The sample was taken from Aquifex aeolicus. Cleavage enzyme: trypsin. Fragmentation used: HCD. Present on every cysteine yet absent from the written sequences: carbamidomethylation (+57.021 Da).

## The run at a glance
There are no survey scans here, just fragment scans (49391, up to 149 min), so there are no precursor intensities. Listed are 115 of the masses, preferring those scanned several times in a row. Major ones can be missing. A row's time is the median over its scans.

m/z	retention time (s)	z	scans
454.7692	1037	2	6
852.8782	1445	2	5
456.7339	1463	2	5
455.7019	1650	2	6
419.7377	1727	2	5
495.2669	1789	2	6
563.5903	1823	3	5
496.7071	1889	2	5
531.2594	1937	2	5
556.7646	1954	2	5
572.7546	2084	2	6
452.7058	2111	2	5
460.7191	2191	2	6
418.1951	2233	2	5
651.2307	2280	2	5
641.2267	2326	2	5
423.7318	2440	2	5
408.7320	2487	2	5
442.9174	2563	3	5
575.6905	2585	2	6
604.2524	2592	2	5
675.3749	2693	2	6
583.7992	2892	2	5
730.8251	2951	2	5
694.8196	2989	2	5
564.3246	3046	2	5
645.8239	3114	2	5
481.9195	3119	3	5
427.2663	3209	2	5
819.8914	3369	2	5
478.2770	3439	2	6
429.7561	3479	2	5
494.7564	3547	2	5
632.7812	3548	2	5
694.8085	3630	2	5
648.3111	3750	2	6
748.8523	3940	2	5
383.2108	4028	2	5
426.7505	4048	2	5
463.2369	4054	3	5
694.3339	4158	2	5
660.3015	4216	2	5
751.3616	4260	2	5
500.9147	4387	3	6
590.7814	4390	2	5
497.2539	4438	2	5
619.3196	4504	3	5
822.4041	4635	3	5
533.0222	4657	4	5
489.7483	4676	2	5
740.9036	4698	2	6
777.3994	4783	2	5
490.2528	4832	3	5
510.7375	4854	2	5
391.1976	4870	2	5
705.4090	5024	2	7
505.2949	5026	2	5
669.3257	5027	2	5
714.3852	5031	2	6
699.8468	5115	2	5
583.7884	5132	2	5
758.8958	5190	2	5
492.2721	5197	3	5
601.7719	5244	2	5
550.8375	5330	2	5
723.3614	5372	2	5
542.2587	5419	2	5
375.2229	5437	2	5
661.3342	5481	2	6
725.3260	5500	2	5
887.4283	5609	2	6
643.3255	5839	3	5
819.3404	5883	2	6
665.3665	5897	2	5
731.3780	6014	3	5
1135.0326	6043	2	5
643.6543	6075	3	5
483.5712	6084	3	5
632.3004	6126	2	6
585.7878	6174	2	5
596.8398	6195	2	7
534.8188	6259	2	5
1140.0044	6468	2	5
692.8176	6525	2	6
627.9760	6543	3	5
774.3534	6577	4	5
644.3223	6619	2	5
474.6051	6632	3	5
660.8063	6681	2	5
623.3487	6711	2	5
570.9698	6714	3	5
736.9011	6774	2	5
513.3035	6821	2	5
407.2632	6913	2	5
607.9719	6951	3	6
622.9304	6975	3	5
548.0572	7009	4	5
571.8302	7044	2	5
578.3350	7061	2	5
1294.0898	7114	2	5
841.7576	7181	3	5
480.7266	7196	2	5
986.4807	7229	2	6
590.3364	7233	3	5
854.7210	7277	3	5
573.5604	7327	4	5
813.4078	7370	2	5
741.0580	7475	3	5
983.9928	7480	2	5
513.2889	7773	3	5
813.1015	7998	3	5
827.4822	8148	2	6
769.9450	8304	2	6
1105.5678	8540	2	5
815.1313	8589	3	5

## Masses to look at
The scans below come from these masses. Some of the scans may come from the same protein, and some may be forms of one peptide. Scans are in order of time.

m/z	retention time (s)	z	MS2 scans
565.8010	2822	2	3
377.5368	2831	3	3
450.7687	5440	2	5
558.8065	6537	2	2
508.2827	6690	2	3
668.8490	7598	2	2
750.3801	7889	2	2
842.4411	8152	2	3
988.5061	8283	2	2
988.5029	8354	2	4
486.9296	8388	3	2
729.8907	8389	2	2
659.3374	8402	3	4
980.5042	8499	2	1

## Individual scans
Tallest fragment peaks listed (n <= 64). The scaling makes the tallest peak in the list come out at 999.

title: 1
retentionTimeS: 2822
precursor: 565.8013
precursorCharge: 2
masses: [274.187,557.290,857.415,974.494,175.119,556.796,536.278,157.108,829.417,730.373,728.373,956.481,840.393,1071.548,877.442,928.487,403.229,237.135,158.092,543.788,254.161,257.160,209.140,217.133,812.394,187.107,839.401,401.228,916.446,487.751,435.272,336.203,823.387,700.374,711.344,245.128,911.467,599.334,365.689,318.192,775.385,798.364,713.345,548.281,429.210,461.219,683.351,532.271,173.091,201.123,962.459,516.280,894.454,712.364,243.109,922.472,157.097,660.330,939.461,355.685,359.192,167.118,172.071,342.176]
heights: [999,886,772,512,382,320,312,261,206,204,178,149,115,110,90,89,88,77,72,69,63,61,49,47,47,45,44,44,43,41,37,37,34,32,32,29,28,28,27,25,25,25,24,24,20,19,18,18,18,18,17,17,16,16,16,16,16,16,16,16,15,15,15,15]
Putative peptide: RPFPTEEVR (secure)
Protein: Ferredoxin oxidoreductase alpha subunit (forA1, O67254)
Peaks accounted for: 274.187 -> y2; 557.290 -> precursor-NH3++; 857.415 -> b7; 974.494 -> y8; 175.119 -> y1; 556.796 -> precursor-H2O++; 157.108 -> y1-H2O; 829.417 -> a7; 730.373 -> y6; 728.373 -> b6; 956.481 -> b8; 840.393 -> b7-NH3; 877.442 -> y7; 928.487 -> a8; 403.229 -> y3; 237.135 -> b2-NH3; 158.092 -> y1-NH3; 254.161 -> b2; 257.160 -> y2-NH3; 217.133 -> PF-CO internal; 839.401 -> b7-H2O; 401.228 -> b3; 487.751 -> y8++; 700.374 -> a6; 711.344 -> b6-NH3; 245.128 -> PF internal; 599.334 -> b5; 365.689 -> y6++; 713.345 -> y6-NH3; 429.210 -> b7++; 532.271 -> y4; 712.364 -> y6-H2O; 939.461 -> b8-NH3; 355.685 -> b6-H2O++

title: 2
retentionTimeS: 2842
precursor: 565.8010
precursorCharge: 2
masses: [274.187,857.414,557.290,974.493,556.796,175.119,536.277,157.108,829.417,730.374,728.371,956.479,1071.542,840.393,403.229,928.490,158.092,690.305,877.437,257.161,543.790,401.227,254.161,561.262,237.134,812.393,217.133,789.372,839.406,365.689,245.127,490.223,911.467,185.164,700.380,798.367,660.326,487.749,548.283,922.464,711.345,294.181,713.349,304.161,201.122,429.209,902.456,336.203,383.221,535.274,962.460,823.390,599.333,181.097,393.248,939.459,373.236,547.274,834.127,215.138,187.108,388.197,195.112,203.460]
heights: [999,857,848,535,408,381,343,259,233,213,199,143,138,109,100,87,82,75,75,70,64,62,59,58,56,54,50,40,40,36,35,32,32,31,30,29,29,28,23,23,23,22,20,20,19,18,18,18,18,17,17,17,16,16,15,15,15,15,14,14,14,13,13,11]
Same precursor as scan 1 and at about the same time. Recurring here: scan 1's y1, y2, y3, y6, y6++, y7, y8 and y8++.
Putative peptide: RPFPTEEVR (secure)
Protein: Ferredoxin oxidoreductase alpha subunit (forA1, O67254)
Peaks accounted for: 274.187 -> y2; 857.414 -> b7; 557.290 -> precursor-NH3++; 974.493 -> y8; 556.796 -> precursor-H2O++; 175.119 -> y1; 157.108 -> y1-H2O; 829.417 -> a7; 730.374 -> y6; 728.371 -> b6; 956.479 -> b8; 840.393 -> b7-NH3; 403.229 -> y3; 928.490 -> a8; 158.092 -> y1-NH3; 877.437 -> y7; 257.161 -> y2-NH3; 401.227 -> b3; 254.161 -> b2; 237.134 -> b2-NH3; 217.133 -> PF-CO internal; 839.406 -> b7-H2O; 365.689 -> y6++; 245.127 -> PF internal; 700.380 -> a6; 487.749 -> y8++; 711.345 -> b6-NH3; 713.349 -> y6-NH3; 429.209 -> b7++; 383.221 -> b3-H2O; 599.333 -> b5; 939.459 -> b8-NH3; 373.236 -> a3

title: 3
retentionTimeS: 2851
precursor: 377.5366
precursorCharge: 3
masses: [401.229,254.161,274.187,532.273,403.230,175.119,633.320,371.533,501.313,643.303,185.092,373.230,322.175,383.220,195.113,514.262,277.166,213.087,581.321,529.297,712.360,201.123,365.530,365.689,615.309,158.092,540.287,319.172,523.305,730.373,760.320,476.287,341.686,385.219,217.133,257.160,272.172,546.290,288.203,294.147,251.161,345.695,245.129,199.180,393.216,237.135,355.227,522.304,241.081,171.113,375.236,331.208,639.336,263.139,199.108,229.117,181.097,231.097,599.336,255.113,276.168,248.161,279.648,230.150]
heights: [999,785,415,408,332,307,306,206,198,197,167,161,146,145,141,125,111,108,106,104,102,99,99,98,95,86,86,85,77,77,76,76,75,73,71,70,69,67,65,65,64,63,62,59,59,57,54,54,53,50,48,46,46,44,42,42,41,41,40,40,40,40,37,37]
Same neutral mass as scan 1, in a different charge state and at about the same time. Recurring here: that scan's b3, b5, y1, y2, y3, y4, y6 and y6++.
Putative peptide: RPFPTEEVR (secure)
Protein: Ferredoxin oxidoreductase alpha subunit (forA1, O67254)
Peaks accounted for: 401.229 -> b3; 254.161 -> b2; 274.187 -> y2; 532.273 -> y4; 403.230 -> y3; 175.119 -> y1; 633.320 -> y5; 371.533 -> precursor-H2O+++; 373.230 -> a3; 383.220 -> b3-H2O; 514.262 -> y4-H2O; 213.087 -> TE-H2O internal; 581.321 -> b5-H2O; 712.360 -> y6-H2O; 201.123 -> EV-CO internal; 365.689 -> y6++; 615.309 -> y5-H2O; 158.092 -> y1-NH3; 730.373 -> y6; 385.219 -> y3-H2O; 217.133 -> PF-CO internal; 257.160 -> y2-NH3; 245.129 -> PF internal; 237.135 -> b2-NH3; 171.113 -> PT-CO internal; 199.108 -> PT internal; 229.117 -> EV internal; 181.097 -> PT-H2O internal; 231.097 -> TE internal; 599.336 -> b5

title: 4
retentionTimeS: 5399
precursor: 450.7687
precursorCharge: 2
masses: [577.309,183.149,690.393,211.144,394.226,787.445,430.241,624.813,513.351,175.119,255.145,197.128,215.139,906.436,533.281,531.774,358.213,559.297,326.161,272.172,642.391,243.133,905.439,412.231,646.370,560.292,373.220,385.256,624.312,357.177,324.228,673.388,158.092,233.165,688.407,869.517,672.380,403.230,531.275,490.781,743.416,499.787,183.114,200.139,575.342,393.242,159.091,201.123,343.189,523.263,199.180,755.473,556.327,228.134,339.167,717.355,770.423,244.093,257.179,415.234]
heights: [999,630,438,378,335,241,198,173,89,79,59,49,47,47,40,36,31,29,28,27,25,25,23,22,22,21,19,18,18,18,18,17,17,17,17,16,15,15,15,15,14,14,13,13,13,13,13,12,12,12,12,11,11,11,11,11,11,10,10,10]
Putative peptide: IPIFGTPR (secure)
Protein: Ferredoxin oxidoreductase alpha subunit (forA1, O67254)
Peaks accounted for: 577.309 -> y5; 183.149 -> a2; 690.393 -> y6; 211.144 -> b2; 394.226 -> y7++; 787.445 -> y7; 430.241 -> y4; 175.119 -> y1; 255.145 -> y2-NH3; 358.213 -> PIF internal; 559.297 -> y5-H2O; 272.172 -> y2; 412.231 -> y4-H2O; 373.220 -> y3; 324.228 -> b3; 158.092 -> y1-NH3; 672.380 -> y6-H2O; 770.423 -> y7-NH3; 415.234 -> PIFG internal

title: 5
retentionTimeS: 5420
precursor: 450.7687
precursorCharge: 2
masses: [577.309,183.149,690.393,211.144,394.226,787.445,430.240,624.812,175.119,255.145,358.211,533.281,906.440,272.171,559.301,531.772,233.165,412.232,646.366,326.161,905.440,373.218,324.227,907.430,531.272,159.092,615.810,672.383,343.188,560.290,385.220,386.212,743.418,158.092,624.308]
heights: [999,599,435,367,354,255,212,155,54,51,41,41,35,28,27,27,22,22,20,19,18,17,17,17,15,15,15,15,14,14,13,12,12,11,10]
Same precursor as scan 4 and at about the same time. The peaks in common include that scan's y1, y2, y3, y4, y5, y6, y7 and y7++.
Putative peptide: IPIFGTPR (secure)
Protein: Ferredoxin oxidoreductase alpha subunit (forA1, O67254)
Peaks accounted for: 577.309 -> y5; 183.149 -> a2; 690.393 -> y6; 211.144 -> b2; 394.226 -> y7++; 787.445 -> y7; 430.240 -> y4; 175.119 -> y1; 255.145 -> y2-NH3; 358.211 -> PIF internal; 272.171 -> y2; 559.301 -> y5-H2O; 412.232 -> y4-H2O; 373.218 -> y3; 324.227 -> b3; 672.383 -> y6-H2O; 385.220 -> y7-H2O++; 158.092 -> y1-NH3

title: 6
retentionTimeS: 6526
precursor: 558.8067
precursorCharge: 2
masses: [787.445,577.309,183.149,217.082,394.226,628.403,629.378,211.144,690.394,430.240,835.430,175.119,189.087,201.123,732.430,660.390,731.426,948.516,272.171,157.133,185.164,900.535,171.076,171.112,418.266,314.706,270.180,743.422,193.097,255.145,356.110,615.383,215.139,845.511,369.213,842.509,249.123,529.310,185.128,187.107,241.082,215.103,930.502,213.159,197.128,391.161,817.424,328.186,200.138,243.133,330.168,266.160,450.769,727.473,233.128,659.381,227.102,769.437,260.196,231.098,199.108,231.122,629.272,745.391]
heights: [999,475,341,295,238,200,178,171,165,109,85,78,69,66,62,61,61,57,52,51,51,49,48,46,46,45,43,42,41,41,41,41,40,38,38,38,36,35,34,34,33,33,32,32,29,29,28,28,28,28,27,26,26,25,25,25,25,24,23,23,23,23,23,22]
Compared with scan 4, this peptide measures about 216.08 Da heavier. Shared peaks include that scan's y1, y2, y4, y5, y6, y7 and y7++.
Putative peptide: TDIPIFGTPR (secure)
Protein: Ferredoxin oxidoreductase alpha subunit (forA1, O67254)
Peaks accounted for: 787.445 -> y7; 577.309 -> y5; 183.149 -> IP-CO internal; 217.082 -> b2; 394.226 -> y7++; 211.144 -> IP internal; 690.394 -> y6; 430.240 -> y4; 175.119 -> y1; 189.087 -> a2; 272.171 -> y2; 900.535 -> y8; 171.112 -> TP-CO internal; 255.145 -> y2-NH3; 330.168 -> b3; 450.769 -> y8++; 769.437 -> y7-H2O; 199.108 -> TP internal

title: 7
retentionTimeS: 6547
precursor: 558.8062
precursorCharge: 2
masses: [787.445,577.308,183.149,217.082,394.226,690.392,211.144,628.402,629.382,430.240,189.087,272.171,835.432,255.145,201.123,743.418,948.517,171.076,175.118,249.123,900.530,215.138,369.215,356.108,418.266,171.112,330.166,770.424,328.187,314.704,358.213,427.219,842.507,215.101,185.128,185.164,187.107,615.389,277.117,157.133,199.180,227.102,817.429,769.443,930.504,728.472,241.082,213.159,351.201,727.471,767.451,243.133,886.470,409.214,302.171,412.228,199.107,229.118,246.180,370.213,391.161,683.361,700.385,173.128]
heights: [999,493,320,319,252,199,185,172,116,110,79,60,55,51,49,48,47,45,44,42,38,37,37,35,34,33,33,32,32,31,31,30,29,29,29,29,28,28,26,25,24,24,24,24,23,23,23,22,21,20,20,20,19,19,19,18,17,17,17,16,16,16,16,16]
The same precursor as scan 6 and at about the same time. The peaks in common include scan 6's y1, y2, y4, y5, y6, y7, y7++ and y8.
Putative peptide: TDIPIFGTPR (secure)
Protein: Ferredoxin oxidoreductase alpha subunit (forA1, O67254)
Peaks accounted for: 787.445 -> y7; 577.308 -> y5; 183.149 -> IP-CO internal; 217.082 -> b2; 394.226 -> y7++; 690.392 -> y6; 211.144 -> IP internal; 430.240 -> y4; 189.087 -> a2; 272.171 -> y2; 255.145 -> y2-NH3; 201.123 -> DI-CO internal; 175.118 -> y1; 900.530 -> y8; 171.112 -> TP-CO internal; 330.166 -> b3; 770.424 -> y7-NH3; 358.213 -> PIF internal; 427.219 -> b4; 302.171 -> a3; 412.228 -> y4-H2O; 199.107 -> TP internal; 229.118 -> DI internal

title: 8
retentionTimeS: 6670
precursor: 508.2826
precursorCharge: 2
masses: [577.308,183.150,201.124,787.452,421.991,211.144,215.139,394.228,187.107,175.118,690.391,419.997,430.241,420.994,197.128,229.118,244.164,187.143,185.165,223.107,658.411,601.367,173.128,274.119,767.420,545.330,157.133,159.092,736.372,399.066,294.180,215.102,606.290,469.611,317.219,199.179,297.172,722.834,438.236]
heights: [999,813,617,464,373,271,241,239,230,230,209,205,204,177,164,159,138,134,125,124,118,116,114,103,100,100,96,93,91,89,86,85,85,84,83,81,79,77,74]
Against scan 7, this peptide measures about 101.05 Da lighter. Shared peaks include scan 7's y1, y4, y5, y6, y7 and y7++. Shifted by that mass: scan 7's b3 to 229.118 (b2 here).
Putative peptide: DIPIFGTPR (secure)
Protein: Ferredoxin oxidoreductase alpha subunit (forA1, O67254)
Peaks accounted for: 577.308 -> y5; 201.124 -> a2; 787.452 -> y7; 394.228 -> y7++; 175.118 -> y1; 690.391 -> y6; 430.241 -> y4; 229.118 -> b2

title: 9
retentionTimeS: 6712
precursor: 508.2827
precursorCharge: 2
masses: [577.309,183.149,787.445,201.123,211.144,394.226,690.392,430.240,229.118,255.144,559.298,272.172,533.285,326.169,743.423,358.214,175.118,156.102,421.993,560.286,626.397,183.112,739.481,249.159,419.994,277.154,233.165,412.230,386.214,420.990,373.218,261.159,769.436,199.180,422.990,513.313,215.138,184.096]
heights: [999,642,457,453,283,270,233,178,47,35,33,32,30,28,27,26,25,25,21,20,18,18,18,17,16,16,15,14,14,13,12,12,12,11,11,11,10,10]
Same precursor as scan 8. Shared peaks include scan 8's b2, y1, y4, y5, y6, y7 and y7++.
Putative peptide: DIPIFGTPR (secure)
Protein: Ferredoxin oxidoreductase alpha subunit (forA1, O67254)
Peaks accounted for: 577.309 -> y5; 183.149 -> IP-CO internal; 787.445 -> y7; 201.123 -> a2; 211.144 -> IP internal; 394.226 -> y7++; 690.392 -> y6; 430.240 -> y4; 229.118 -> b2; 255.144 -> y2-NH3; 559.298 -> y5-H2O; 272.172 -> y2; 326.169 -> b3; 358.214 -> PIF internal; 175.118 -> y1; 560.286 -> y5-NH3; 233.165 -> IF-CO internal; 412.230 -> y4-H2O; 373.218 -> y3; 261.159 -> IF internal; 769.436 -> y7-H2O

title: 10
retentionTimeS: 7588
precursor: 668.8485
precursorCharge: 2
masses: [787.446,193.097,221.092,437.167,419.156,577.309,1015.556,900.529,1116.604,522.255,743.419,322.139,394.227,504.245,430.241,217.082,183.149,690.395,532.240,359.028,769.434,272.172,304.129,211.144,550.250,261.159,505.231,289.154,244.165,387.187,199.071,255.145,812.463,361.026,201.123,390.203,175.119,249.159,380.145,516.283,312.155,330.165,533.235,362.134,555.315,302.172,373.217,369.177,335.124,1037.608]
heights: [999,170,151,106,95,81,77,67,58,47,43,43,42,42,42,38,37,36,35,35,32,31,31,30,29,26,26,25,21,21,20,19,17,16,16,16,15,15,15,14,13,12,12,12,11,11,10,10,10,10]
Against scan 6, the neutral mass is about 220.08 Da heavier. The peaks in common include scan 6's y1, y2, y4, y5, y6, y7, y7++ and y8. Shifted by that mass: that scan's b2 to 437.167 (b4 here), b3 to 550.250 (b5 here).
Putative peptide: GYTDIPIFGTPR (secure)
Protein: Ferredoxin oxidoreductase alpha subunit (forA1, O67254)
Peaks accounted for: 787.446 -> y7; 193.097 -> a2; 221.092 -> b2; 437.167 -> b4; 419.156 -> b4-H2O; 577.309 -> y5; 1015.556 -> y9; 900.529 -> y8; 1116.604 -> y10; 522.255 -> a5; 322.139 -> b3; 394.227 -> y7++; 430.241 -> y4; 217.082 -> TD internal; 183.149 -> IP-CO internal; 690.395 -> y6; 532.240 -> b5-H2O; 769.434 -> y7-H2O; 272.172 -> y2; 304.129 -> b3-H2O; 211.144 -> IP internal; 550.250 -> b5; 261.159 -> IF internal; 199.071 -> TD-H2O internal; 255.145 -> y2-NH3; 175.119 -> y1; 380.145 -> YTD internal; 516.283 -> PIFGT internal; 312.155 -> TDI-H2O internal; 330.165 -> TDI internal; 362.134 -> YTD-H2O internal; 373.217 -> y3

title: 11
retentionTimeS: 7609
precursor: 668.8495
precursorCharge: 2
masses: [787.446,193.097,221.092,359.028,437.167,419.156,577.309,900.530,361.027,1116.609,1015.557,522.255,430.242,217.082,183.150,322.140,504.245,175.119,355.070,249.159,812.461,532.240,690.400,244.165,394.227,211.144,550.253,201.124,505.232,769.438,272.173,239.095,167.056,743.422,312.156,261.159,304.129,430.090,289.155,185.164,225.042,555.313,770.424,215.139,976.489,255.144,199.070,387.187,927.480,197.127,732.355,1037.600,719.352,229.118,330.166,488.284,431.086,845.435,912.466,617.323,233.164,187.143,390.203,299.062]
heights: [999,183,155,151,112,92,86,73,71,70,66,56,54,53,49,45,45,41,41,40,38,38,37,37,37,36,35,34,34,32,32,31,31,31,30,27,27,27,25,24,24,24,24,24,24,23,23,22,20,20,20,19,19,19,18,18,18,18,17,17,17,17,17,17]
Same precursor as scan 10 and at about the same time. Shared peaks include scan 10's y4, y5, y6, y7, y7++, y8, y9 and y10.
Putative peptide: GYTDIPIFGTPR (secure)
Protein: Ferredoxin oxidoreductase alpha subunit (forA1, O67254)
Peaks accounted for: 787.446 -> y7; 193.097 -> a2; 221.092 -> b2; 437.167 -> b4; 419.156 -> b4-H2O; 577.309 -> y5; 900.530 -> y8; 1116.609 -> y10; 1015.557 -> y9; 522.255 -> a5; 430.242 -> y4; 217.082 -> TD internal; 183.150 -> IP-CO internal; 322.140 -> b3; 175.119 -> y1; 532.240 -> b5-H2O; 690.400 -> y6; 394.227 -> y7++; 211.144 -> IP internal; 550.253 -> b5; 201.124 -> DI-CO internal; 769.438 -> y7-H2O; 272.173 -> y2; 312.156 -> TDI-H2O internal; 261.159 -> IF internal; 304.129 -> b3-H2O; 770.424 -> y7-NH3; 255.144 -> y2-NH3; 199.070 -> TD-H2O internal; 229.118 -> DI internal; 330.166 -> TDI internal; 233.164 -> IF-CO internal

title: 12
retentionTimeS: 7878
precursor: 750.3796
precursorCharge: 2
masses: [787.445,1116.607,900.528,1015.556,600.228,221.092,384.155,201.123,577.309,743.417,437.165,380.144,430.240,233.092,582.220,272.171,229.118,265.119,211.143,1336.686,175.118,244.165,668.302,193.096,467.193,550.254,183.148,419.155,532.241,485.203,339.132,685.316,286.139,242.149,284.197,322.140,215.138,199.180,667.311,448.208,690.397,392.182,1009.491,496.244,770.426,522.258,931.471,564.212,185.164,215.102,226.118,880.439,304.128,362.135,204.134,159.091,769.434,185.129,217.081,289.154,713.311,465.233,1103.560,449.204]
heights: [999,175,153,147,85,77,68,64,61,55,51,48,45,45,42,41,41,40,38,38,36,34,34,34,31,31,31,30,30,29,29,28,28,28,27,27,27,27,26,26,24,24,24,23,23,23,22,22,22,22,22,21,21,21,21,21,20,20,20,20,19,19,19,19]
Against scan 11, this peptide measures about 163.06 Da heavier. Shared peaks include scan 11's y2, y4, y5, y6, y7, y8, y9 and y10. Shifted by that mass: that scan's b2 to 384.155 (b3 here), b3 to 485.203 (b4 here), b4 to 600.228 (b5 here), b5 to 713.311 (b6 here).
Putative peptide: YGYTDIPIFGTPR (secure)
Protein: Ferredoxin oxidoreductase alpha subunit (forA1, O67254)
Peaks accounted for: 787.445 -> y7; 1116.607 -> y10; 900.528 -> y8; 1015.556 -> y9; 600.228 -> b5; 221.092 -> b2; 384.155 -> b3; 201.123 -> DI-CO internal; 577.309 -> y5; 437.165 -> GYTD internal; 380.144 -> YTD internal; 430.240 -> y4; 582.220 -> b5-H2O; 272.171 -> y2; 229.118 -> DI internal; 265.119 -> YT internal; 211.143 -> IP internal; 1336.686 -> y12; 175.118 -> y1; 193.096 -> a2; 467.193 -> b4-H2O; 183.148 -> IP-CO internal; 485.203 -> b4; 685.316 -> a6; 322.140 -> GYT internal; 690.397 -> y6; 304.128 -> GYT-H2O internal; 362.135 -> YTD-H2O internal; 769.434 -> y7-H2O; 217.081 -> TD internal; 713.311 -> b6

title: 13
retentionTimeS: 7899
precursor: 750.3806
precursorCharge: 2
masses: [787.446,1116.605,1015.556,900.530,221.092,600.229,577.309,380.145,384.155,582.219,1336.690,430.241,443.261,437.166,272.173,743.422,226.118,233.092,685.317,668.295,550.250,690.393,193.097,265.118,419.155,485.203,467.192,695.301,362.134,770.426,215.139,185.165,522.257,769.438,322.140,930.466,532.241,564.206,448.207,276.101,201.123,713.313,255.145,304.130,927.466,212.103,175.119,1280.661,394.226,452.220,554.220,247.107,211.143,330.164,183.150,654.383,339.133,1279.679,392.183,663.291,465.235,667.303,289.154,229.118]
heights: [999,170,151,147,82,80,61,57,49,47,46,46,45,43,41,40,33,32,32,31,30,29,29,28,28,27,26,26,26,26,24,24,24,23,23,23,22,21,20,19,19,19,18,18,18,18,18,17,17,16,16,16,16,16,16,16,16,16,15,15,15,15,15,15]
The same precursor as scan 12 and at about the same time. Shared peaks include that scan's y4, y5, y6, y7, y8, y9, y10 and y12.
Putative peptide: YGYTDIPIFGTPR (secure)
Protein: Ferredoxin oxidoreductase alpha subunit (forA1, O67254)
Peaks accounted for: 787.446 -> y7; 1116.605 -> y10; 1015.556 -> y9; 900.530 -> y8; 221.092 -> b2; 600.229 -> b5; 577.309 -> y5; 380.145 -> YTD internal; 384.155 -> b3; 582.219 -> b5-H2O; 1336.690 -> y12; 430.241 -> y4; 437.166 -> GYTD internal; 272.173 -> y2; 685.317 -> a6; 690.393 -> y6; 193.097 -> a2; 265.118 -> YT internal; 485.203 -> b4; 467.192 -> b4-H2O; 695.301 -> b6-H2O; 362.134 -> YTD-H2O internal; 770.426 -> y7-NH3; 769.438 -> y7-H2O; 322.140 -> GYT internal; 201.123 -> DI-CO internal; 713.313 -> b6; 255.145 -> y2-NH3; 304.130 -> GYT-H2O internal; 175.119 -> y1; 394.226 -> y7++; 247.107 -> YT-H2O internal; 211.143 -> IP internal; 330.164 -> TDI internal; 183.150 -> IP-CO internal; 1279.679 -> y11; 229.118 -> DI internal

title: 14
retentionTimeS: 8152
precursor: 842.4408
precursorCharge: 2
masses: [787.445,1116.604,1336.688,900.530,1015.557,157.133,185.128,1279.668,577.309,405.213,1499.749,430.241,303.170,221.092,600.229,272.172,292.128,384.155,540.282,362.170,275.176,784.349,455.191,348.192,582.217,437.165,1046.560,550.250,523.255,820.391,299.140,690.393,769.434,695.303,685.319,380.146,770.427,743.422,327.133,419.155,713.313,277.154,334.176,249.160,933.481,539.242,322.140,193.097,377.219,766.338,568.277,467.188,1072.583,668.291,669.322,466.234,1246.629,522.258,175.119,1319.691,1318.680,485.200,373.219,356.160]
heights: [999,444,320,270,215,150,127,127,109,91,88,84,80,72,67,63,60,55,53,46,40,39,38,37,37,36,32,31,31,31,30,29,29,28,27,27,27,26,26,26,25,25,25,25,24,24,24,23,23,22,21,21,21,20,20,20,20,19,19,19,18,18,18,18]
Compared with scan 13, the neutral mass is about 184.12 Da heavier. Recurring here: scan 13's y5, y6, y7, y8, y9, y10, y11 and y12. Moved by the same mass: that scan's b2 to 405.213 (b4 here), b3 to 568.277 (b5 here), b4 to 669.322 (b6 here), b5 to 784.349 (b7 here).
Putative peptide: ALYGYTDIPIFGTPR (secure)
Protein: Ferredoxin oxidoreductase alpha subunit (forA1, O67254)
Peaks accounted for: 787.445 -> y7; 1116.604 -> y10; 1336.688 -> y12; 900.530 -> y8; 1015.557 -> y9; 157.133 -> a2; 185.128 -> b2; 1279.668 -> y11; 577.309 -> y5; 405.213 -> b4; 1499.749 -> y13; 430.241 -> y4; 221.092 -> YG internal; 272.172 -> y2; 384.155 -> YGY internal; 540.282 -> a5; 784.349 -> b7; 348.192 -> b3; 437.165 -> GYTD internal; 690.393 -> y6; 769.434 -> y7-H2O; 380.146 -> YTD internal; 277.154 -> LY internal; 334.176 -> LYG internal; 249.160 -> LY-CO internal; 322.140 -> GYT internal; 193.097 -> YG-CO internal; 377.219 -> a4; 766.338 -> b7-H2O; 568.277 -> b5; 669.322 -> b6; 175.119 -> y1; 1319.691 -> y12-H2O isotope; 1318.680 -> y12-H2O; 485.200 -> YGYT internal; 373.219 -> y3

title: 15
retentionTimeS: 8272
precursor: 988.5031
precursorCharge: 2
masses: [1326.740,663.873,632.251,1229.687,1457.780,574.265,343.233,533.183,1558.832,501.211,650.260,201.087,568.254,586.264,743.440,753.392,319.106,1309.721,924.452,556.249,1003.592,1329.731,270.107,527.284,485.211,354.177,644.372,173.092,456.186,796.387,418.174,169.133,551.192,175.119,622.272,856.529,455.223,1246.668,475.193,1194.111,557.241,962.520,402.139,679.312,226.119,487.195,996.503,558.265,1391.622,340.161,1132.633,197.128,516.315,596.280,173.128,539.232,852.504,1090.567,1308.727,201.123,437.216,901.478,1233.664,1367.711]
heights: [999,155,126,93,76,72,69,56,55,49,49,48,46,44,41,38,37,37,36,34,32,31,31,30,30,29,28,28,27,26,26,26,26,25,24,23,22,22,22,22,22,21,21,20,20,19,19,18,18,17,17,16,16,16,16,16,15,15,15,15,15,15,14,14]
Putative peptide: VGGGM(ox)TMPPEFIVQEVLR (secure)
Protein: Ferredoxin oxidoreductase alpha subunit (forA1, O67254)
Peaks accounted for: 1326.740 -> y11; 663.873 -> y11++; 632.251 -> b7-H2O; 1229.687 -> y10; 1457.780 -> y12; 1558.832 -> y13; 501.211 -> b6-H2O; 650.260 -> b7; 586.264 -> b7-CH4SO; 743.440 -> y6; 319.106 -> GGGM(ox) internal; 1309.721 -> y11-NH3; 1003.592 -> y8; 354.177 -> b5-CH4SO; 644.372 -> y5; 418.174 -> b5; 175.119 -> y1; 622.272 -> a7; 856.529 -> y7; 455.223 -> b6-CH4SO; 1132.633 -> y9; 516.315 -> y4; 1308.727 -> y11-H2O

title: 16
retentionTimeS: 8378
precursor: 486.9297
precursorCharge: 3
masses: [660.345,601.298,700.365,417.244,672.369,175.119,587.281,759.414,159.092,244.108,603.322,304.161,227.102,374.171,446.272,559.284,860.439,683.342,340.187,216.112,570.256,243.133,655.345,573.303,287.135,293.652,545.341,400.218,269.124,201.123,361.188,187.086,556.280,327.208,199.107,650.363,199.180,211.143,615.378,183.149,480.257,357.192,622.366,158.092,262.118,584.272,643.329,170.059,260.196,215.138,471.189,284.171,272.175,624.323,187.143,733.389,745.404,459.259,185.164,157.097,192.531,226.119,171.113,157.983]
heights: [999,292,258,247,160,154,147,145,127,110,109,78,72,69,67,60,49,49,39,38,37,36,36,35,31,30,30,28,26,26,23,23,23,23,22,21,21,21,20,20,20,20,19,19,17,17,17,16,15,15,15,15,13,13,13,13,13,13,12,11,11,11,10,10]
Putative peptide: IPEFNVVGWLER (secure)
Protein: Ferredoxin oxidoreductase alpha subunit (forA1, O67254)
Peaks accounted for: 660.345 -> y5; 601.298 -> b5; 700.365 -> b6; 417.244 -> y3; 672.369 -> a6; 175.119 -> y1; 587.281 -> PEFNV internal; 759.414 -> y6; 159.092 -> immonium W; 244.108 -> GW internal; 603.322 -> y4; 304.161 -> y2; 227.102 -> PE internal; 374.171 -> PEF internal; 683.342 -> b6-NH3; 340.187 -> b3; 216.112 -> GW-CO internal; 243.133 -> LE internal; 573.303 -> a5; 287.135 -> y2-NH3; 293.652 -> y4-NH3++; 400.218 -> y3-NH3; 361.188 -> FNV internal; 199.107 -> PE-CO internal; 211.143 -> b2; 183.149 -> a2; 357.192 -> GWL internal; 158.092 -> y1-NH3; 262.118 -> FN internal; 584.272 -> b5-NH3; 215.138 -> LE-CO internal; 157.097 -> VG internal

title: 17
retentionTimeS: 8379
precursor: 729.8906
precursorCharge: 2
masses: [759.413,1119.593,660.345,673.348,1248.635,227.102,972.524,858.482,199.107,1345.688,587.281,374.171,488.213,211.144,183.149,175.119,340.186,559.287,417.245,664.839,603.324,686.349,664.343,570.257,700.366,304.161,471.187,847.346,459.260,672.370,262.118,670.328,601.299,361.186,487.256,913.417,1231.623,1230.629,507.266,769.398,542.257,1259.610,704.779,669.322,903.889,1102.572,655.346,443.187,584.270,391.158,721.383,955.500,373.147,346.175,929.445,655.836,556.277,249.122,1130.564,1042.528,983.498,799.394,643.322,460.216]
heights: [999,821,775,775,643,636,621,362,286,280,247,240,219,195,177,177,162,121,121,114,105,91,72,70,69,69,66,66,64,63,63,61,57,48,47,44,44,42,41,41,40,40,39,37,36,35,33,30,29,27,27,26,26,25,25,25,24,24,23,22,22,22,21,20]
Same neutral mass as scan 16, in a different charge state and at about the same time. The peaks in common include that scan's b5, b6, y1, y2, y3, y4, y5 and y6.
Putative peptide: IPEFNVVGWLER (secure)
Protein: Ferredoxin oxidoreductase alpha subunit (forA1, O67254)
Peaks accounted for: 759.413 -> y6; 1119.593 -> y9; 660.345 -> y5; 673.348 -> y11++; 1248.635 -> y10; 227.102 -> PE internal; 972.524 -> y8; 858.482 -> y7; 199.107 -> PE-CO internal; 1345.688 -> y11; 587.281 -> PEFNV internal; 374.171 -> PEF internal; 488.213 -> PEFN internal; 211.144 -> b2; 183.149 -> a2; 175.119 -> y1; 340.186 -> b3; 417.245 -> y3; 664.839 -> y11-NH3++; 603.324 -> y4; 686.349 -> PEFNVV internal; 664.343 -> y11-H2O++; 700.366 -> b6; 304.161 -> y2; 459.260 -> a4; 672.370 -> a6; 262.118 -> FN internal; 601.299 -> b5; 361.186 -> FNV internal; 487.256 -> b4; 1231.623 -> y10-H2O isotope; 1230.629 -> y10-H2O; 1102.572 -> y9-NH3; 584.270 -> b5-NH3; 391.158 -> EFN internal; 721.383 -> precursor-NH3++; 955.500 -> y8-NH3; 373.147 -> EFN-H2O internal; 1042.528 -> b9; 643.322 -> y5-NH3

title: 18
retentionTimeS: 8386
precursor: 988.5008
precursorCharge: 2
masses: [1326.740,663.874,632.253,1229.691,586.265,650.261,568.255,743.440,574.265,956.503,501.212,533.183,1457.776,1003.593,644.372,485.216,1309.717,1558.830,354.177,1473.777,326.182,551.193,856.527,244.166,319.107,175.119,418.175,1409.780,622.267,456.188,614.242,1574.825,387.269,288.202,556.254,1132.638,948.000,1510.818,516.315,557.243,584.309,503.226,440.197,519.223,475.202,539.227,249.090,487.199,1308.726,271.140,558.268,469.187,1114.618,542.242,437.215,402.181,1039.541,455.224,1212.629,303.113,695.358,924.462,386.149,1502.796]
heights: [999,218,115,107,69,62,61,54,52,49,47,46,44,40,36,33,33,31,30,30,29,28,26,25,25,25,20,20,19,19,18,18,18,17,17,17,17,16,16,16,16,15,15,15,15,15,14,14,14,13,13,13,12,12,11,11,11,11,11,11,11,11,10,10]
The same precursor as scan 15, but 2 min later. Recurring here: scan 15's y7, y8, y9, y10, y11, y11++, y12 and y13.
Putative peptide: VGGGM(ox)TMPPEFIVQEVLR (probable) or VGGGMTM(ox)PPEFIVQEVLR (outside chance)
Localization is not certain.
Protein: Ferredoxin oxidoreductase alpha subunit (forA1, O67254)
Peaks accounted for (first sequence): 1326.740 -> y11; 663.874 -> y11++; 632.253 -> b7-H2O; 1229.691 -> y10; 586.265 -> b7-CH4SO; 650.261 -> b7; 743.440 -> y6; 956.503 -> precursor-CH4SO++; 501.212 -> b6-H2O; 1457.776 -> y12; 1003.593 -> y8; 644.372 -> y5; 1309.717 -> y11-NH3; 1558.830 -> y13; 354.177 -> b5-CH4SO; 856.527 -> y7; 319.107 -> GGGM(ox) internal; 175.119 -> y1; 418.175 -> b5; 622.267 -> a7; 387.269 -> y3; 288.202 -> y2; 1132.638 -> y9; 516.315 -> y4; 584.309 -> PPEFI internal; 519.223 -> b6; 249.090 -> M(ox)T internal; 1308.726 -> y11-H2O; 271.140 -> b4; 1114.618 -> y9-H2O; 455.224 -> b6-CH4SO

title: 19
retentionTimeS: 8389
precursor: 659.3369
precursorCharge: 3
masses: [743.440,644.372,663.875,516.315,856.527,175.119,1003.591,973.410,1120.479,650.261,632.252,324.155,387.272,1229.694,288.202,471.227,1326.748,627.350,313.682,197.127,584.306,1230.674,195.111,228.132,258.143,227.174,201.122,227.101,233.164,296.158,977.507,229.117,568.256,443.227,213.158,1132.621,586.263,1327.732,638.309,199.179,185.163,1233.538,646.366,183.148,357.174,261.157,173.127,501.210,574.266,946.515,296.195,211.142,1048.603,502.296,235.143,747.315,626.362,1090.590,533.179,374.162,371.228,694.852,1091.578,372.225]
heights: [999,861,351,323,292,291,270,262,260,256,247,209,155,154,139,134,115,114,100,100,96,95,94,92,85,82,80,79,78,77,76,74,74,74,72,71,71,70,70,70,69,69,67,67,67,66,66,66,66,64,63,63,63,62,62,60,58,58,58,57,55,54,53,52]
The same neutral mass as scan 18, in a different charge state and at about the same time. The peaks in common include scan 18's y5, y6, y7, y8, y9, y10, y11 and y11++.
Putative peptide: VGGGM(ox)TMPPEFIVQEVLR (probable) or VGGGMTM(ox)PPEFIVQEVLR (outside chance)
Localization is not certain.
Protein: Ferredoxin oxidoreductase alpha subunit (forA1, O67254)
Peaks accounted for (first sequence): 743.440 -> y6; 644.372 -> y5; 663.875 -> y11++; 516.315 -> y4; 856.527 -> y7; 175.119 -> y1; 1003.591 -> y8; 973.410 -> b10; 1120.479 -> b11; 650.261 -> b7; 632.252 -> b7-H2O; 324.155 -> PPE internal; 387.272 -> y3; 1229.694 -> y10; 288.202 -> y2; 471.227 -> PPEF internal; 1326.748 -> y11; 627.350 -> y5-NH3; 313.682 -> y5-H2O++; 584.306 -> PPEFI internal; 195.111 -> PP internal; 228.132 -> VQ internal; 201.122 -> EV-CO internal; 227.101 -> PE internal; 233.164 -> FI-CO internal; 229.117 -> EV internal; 213.158 -> IV internal; 1132.621 -> y9; 586.263 -> b7-CH4SO; 185.163 -> IV-CO internal; 357.174 -> VQE internal; 261.157 -> FI internal; 501.210 -> b6-H2O; 502.296 -> y8++; 747.315 -> b8; 626.362 -> y5-H2O; 372.225 -> y6++

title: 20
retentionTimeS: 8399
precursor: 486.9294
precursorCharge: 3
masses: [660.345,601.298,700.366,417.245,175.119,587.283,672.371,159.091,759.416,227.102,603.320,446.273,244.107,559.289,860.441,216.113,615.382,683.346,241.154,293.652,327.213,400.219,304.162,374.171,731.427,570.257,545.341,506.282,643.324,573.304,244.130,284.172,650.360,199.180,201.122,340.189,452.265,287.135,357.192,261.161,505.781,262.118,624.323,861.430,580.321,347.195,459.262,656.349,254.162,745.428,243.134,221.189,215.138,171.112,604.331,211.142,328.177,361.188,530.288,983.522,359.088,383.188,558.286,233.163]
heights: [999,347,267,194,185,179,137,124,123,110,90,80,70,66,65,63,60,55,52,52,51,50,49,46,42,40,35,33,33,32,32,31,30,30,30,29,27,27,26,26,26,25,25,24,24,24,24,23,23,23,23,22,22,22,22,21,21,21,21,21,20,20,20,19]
Same neutral mass as scan 17, in a different charge state and at about the same time. Recurring here: that scan's b5, b6, y1, y2, y3, y4, y5 and y6.
Putative peptide: IPEFNVVGWLER (secure)
Protein: Ferredoxin oxidoreductase alpha subunit (forA1, O67254)
Peaks accounted for: 660.345 -> y5; 601.298 -> b5; 700.366 -> b6; 417.245 -> y3; 175.119 -> y1; 587.283 -> PEFNV internal; 672.371 -> a6; 159.091 -> immonium W; 759.416 -> y6; 227.102 -> PE internal; 603.320 -> y4; 244.107 -> GW internal; 216.113 -> GW-CO internal; 683.346 -> b6-NH3; 293.652 -> y4-NH3++; 400.219 -> y3-NH3; 304.162 -> y2; 374.171 -> PEF internal; 643.324 -> y5-NH3; 573.304 -> a5; 340.189 -> b3; 287.135 -> y2-NH3; 357.192 -> GWL internal; 262.118 -> FN internal; 243.134 -> LE internal; 215.138 -> LE-CO internal; 211.142 -> b2; 361.188 -> FNV internal

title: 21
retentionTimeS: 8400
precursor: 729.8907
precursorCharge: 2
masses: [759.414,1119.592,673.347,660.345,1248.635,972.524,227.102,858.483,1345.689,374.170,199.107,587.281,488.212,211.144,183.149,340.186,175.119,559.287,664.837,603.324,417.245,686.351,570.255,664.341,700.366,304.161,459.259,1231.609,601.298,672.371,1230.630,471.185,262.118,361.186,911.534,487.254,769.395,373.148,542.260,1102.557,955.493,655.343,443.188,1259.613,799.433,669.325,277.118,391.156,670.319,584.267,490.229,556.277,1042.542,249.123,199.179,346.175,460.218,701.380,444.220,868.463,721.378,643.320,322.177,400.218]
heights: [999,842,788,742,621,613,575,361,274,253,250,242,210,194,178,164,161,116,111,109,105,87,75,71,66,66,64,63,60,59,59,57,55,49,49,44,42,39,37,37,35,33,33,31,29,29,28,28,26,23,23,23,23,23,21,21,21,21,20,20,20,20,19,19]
Same precursor as scan 17 and at about the same time. Shared peaks include scan 17's y5, y6, y7, y8, y9, y10, y11 and y11++.
Putative peptide: IPEFNVVGWLER (secure)
Protein: Ferredoxin oxidoreductase alpha subunit (forA1, O67254)
Peaks accounted for: 759.414 -> y6; 1119.592 -> y9; 673.347 -> y11++; 660.345 -> y5; 1248.635 -> y10; 972.524 -> y8; 227.102 -> PE internal; 858.483 -> y7; 1345.689 -> y11; 374.170 -> PEF internal; 199.107 -> PE-CO internal; 587.281 -> PEFNV internal; 488.212 -> PEFN internal; 211.144 -> b2; 183.149 -> a2; 340.186 -> b3; 175.119 -> y1; 664.837 -> y11-NH3++; 603.324 -> y4; 417.245 -> y3; 686.351 -> PEFNVV internal; 664.341 -> y11-H2O++; 700.366 -> b6; 304.161 -> y2; 459.259 -> a4; 1231.609 -> y10-NH3; 601.298 -> b5; 672.371 -> a6; 1230.630 -> y10-H2O; 262.118 -> FN internal; 361.186 -> FNV internal; 487.254 -> b4; 1102.557 -> y9-NH3; 955.493 -> y8-NH3; 799.433 -> b7; 277.118 -> EF internal; 584.267 -> b5-NH3; 490.229 -> EFNV internal; 1042.542 -> b9; 249.123 -> EF-CO internal; 721.378 -> precursor-NH3++; 643.320 -> y5-NH3; 322.177 -> b3-H2O; 400.218 -> y3-NH3

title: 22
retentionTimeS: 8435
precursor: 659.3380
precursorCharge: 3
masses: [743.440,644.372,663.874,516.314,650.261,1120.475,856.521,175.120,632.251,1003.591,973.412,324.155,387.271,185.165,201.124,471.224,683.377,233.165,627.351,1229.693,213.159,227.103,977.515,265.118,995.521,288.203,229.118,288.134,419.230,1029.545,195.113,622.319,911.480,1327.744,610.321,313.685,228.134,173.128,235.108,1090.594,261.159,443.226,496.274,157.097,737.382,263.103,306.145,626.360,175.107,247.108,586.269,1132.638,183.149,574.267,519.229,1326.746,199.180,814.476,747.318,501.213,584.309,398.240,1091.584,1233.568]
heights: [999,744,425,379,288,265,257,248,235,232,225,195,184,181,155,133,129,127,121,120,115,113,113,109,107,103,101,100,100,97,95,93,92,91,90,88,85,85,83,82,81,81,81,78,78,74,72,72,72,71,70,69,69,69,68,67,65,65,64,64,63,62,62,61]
Same neutral mass as scan 15, at another charge, but 3 min later. The peaks in common include that scan's y5, y6, y7, y8, y9, y10, y11 and y11++.
Putative peptide: VGGGM(ox)TMPPEFIVQEVLR (probable) or VGGGMTM(ox)PPEFIVQEVLR (outside chance)
Localization is not certain.
Protein: Ferredoxin oxidoreductase alpha subunit (forA1, O67254)
Peaks accounted for (first sequence): 743.440 -> y6; 644.372 -> y5; 663.874 -> y11++; 516.314 -> y4; 650.261 -> b7; 1120.475 -> b11; 856.521 -> y7; 175.120 -> y1; 632.251 -> b7-H2O; 1003.591 -> y8; 973.412 -> b10; 324.155 -> PPE internal; 387.271 -> y3; 185.165 -> IV-CO internal; 201.124 -> EV-CO internal; 471.224 -> PPEF internal; 683.377 -> PPEFIV internal; 233.165 -> FI-CO internal; 627.351 -> y5-NH3; 1229.693 -> y10; 213.159 -> IV internal; 227.103 -> PE internal; 288.203 -> y2; 229.118 -> EV internal; 195.113 -> PP internal; 1327.744 -> y11 isotope; 313.685 -> y5-H2O++; 228.134 -> VQ internal; 261.159 -> FI internal; 157.097 -> b2; 306.145 -> PPE-H2O internal; 626.360 -> y5-H2O; 586.269 -> b7-CH4SO; 1132.638 -> y9; 519.229 -> b6; 1326.746 -> y11; 747.318 -> b8; 501.213 -> b6-H2O; 584.309 -> PPEFI internal; 1233.568 -> b12

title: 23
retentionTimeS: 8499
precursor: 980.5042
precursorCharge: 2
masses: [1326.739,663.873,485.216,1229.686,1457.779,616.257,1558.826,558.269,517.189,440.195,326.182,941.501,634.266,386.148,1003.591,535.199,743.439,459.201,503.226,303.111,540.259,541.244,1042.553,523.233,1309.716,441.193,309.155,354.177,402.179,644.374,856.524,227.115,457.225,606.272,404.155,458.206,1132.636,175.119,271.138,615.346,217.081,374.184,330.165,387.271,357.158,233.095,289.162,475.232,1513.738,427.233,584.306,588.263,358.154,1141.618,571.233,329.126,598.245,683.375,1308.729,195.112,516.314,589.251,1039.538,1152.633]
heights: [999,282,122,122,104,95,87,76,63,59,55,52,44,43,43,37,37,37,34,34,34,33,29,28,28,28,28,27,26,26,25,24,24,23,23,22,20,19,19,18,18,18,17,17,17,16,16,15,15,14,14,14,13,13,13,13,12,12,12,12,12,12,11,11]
Relative to scan 18, this peptide measures about 15.99 Da lighter. Recurring here: scan 18's y7, y8, y9, y10, y11, y11++, y12 and y13. Moved by the same mass: scan 18's b5 to 402.179, b6 to 503.226, b7 to 634.266.
Putative peptide: VGGGMTMPPEFIVQEVLR (secure)
Protein: Ferredoxin oxidoreductase alpha subunit (forA1, O67254)
Peaks accounted for: 1326.739 -> y11; 663.873 -> y11++; 485.216 -> b6-H2O; 1229.686 -> y10; 1457.779 -> y12; 616.257 -> b7-H2O; 1558.826 -> y13; 634.266 -> b7; 1003.591 -> y8; 743.439 -> y6; 503.226 -> b6; 303.111 -> GGGM internal; 1309.716 -> y11-NH3; 402.179 -> b5; 644.374 -> y5; 856.524 -> y7; 606.272 -> a7; 1132.636 -> y9; 175.119 -> y1; 271.138 -> b4; 615.346 -> y10++; 374.184 -> a5; 387.271 -> y3; 233.095 -> MT internal; 475.232 -> a6; 584.306 -> PPEFI internal; 683.375 -> PPEFIV internal; 1308.729 -> y11-H2O; 195.112 -> PP internal; 516.314 -> y4

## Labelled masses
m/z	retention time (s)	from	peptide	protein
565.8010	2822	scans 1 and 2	RPFPTEEVR	forA1
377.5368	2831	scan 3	RPFPTEEVR	forA1
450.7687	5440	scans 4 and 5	IPIFGTPR	forA1
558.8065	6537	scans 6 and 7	TDIPIFGTPR	forA1
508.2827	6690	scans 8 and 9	DIPIFGTPR	forA1
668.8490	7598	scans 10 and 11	GYTDIPIFGTPR	forA1
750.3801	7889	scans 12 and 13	YGYTDIPIFGTPR	forA1
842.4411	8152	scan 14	ALYGYTDIPIFGTPR	forA1
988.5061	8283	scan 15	VGGGM(ox)TMPPEFIVQEVLR	forA1
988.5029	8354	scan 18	VGGGM(ox)TMPPEFIVQEVLR (site uncertain)	forA1
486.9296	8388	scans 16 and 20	IPEFNVVGWLER	forA1
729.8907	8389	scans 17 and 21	IPEFNVVGWLER	forA1
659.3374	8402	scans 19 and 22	VGGGM(ox)TMPPEFIVQEVLR (site uncertain)	forA1
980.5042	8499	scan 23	VGGGMTMPPEFIVQEVLR	forA1

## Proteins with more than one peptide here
- Scans 1, 2, 3, 4, 5, 6, 7, 8, 9, 10, 11, 12, 13, 14, 15, 16, 17, 18, 19, 20, 21, 22 and 23: 9 peptides of Ferredoxin oxidoreductase alpha subunit (forA1, O67254). These scans cover residues 327-335, 346-357 and 362-394 of its 404 residues.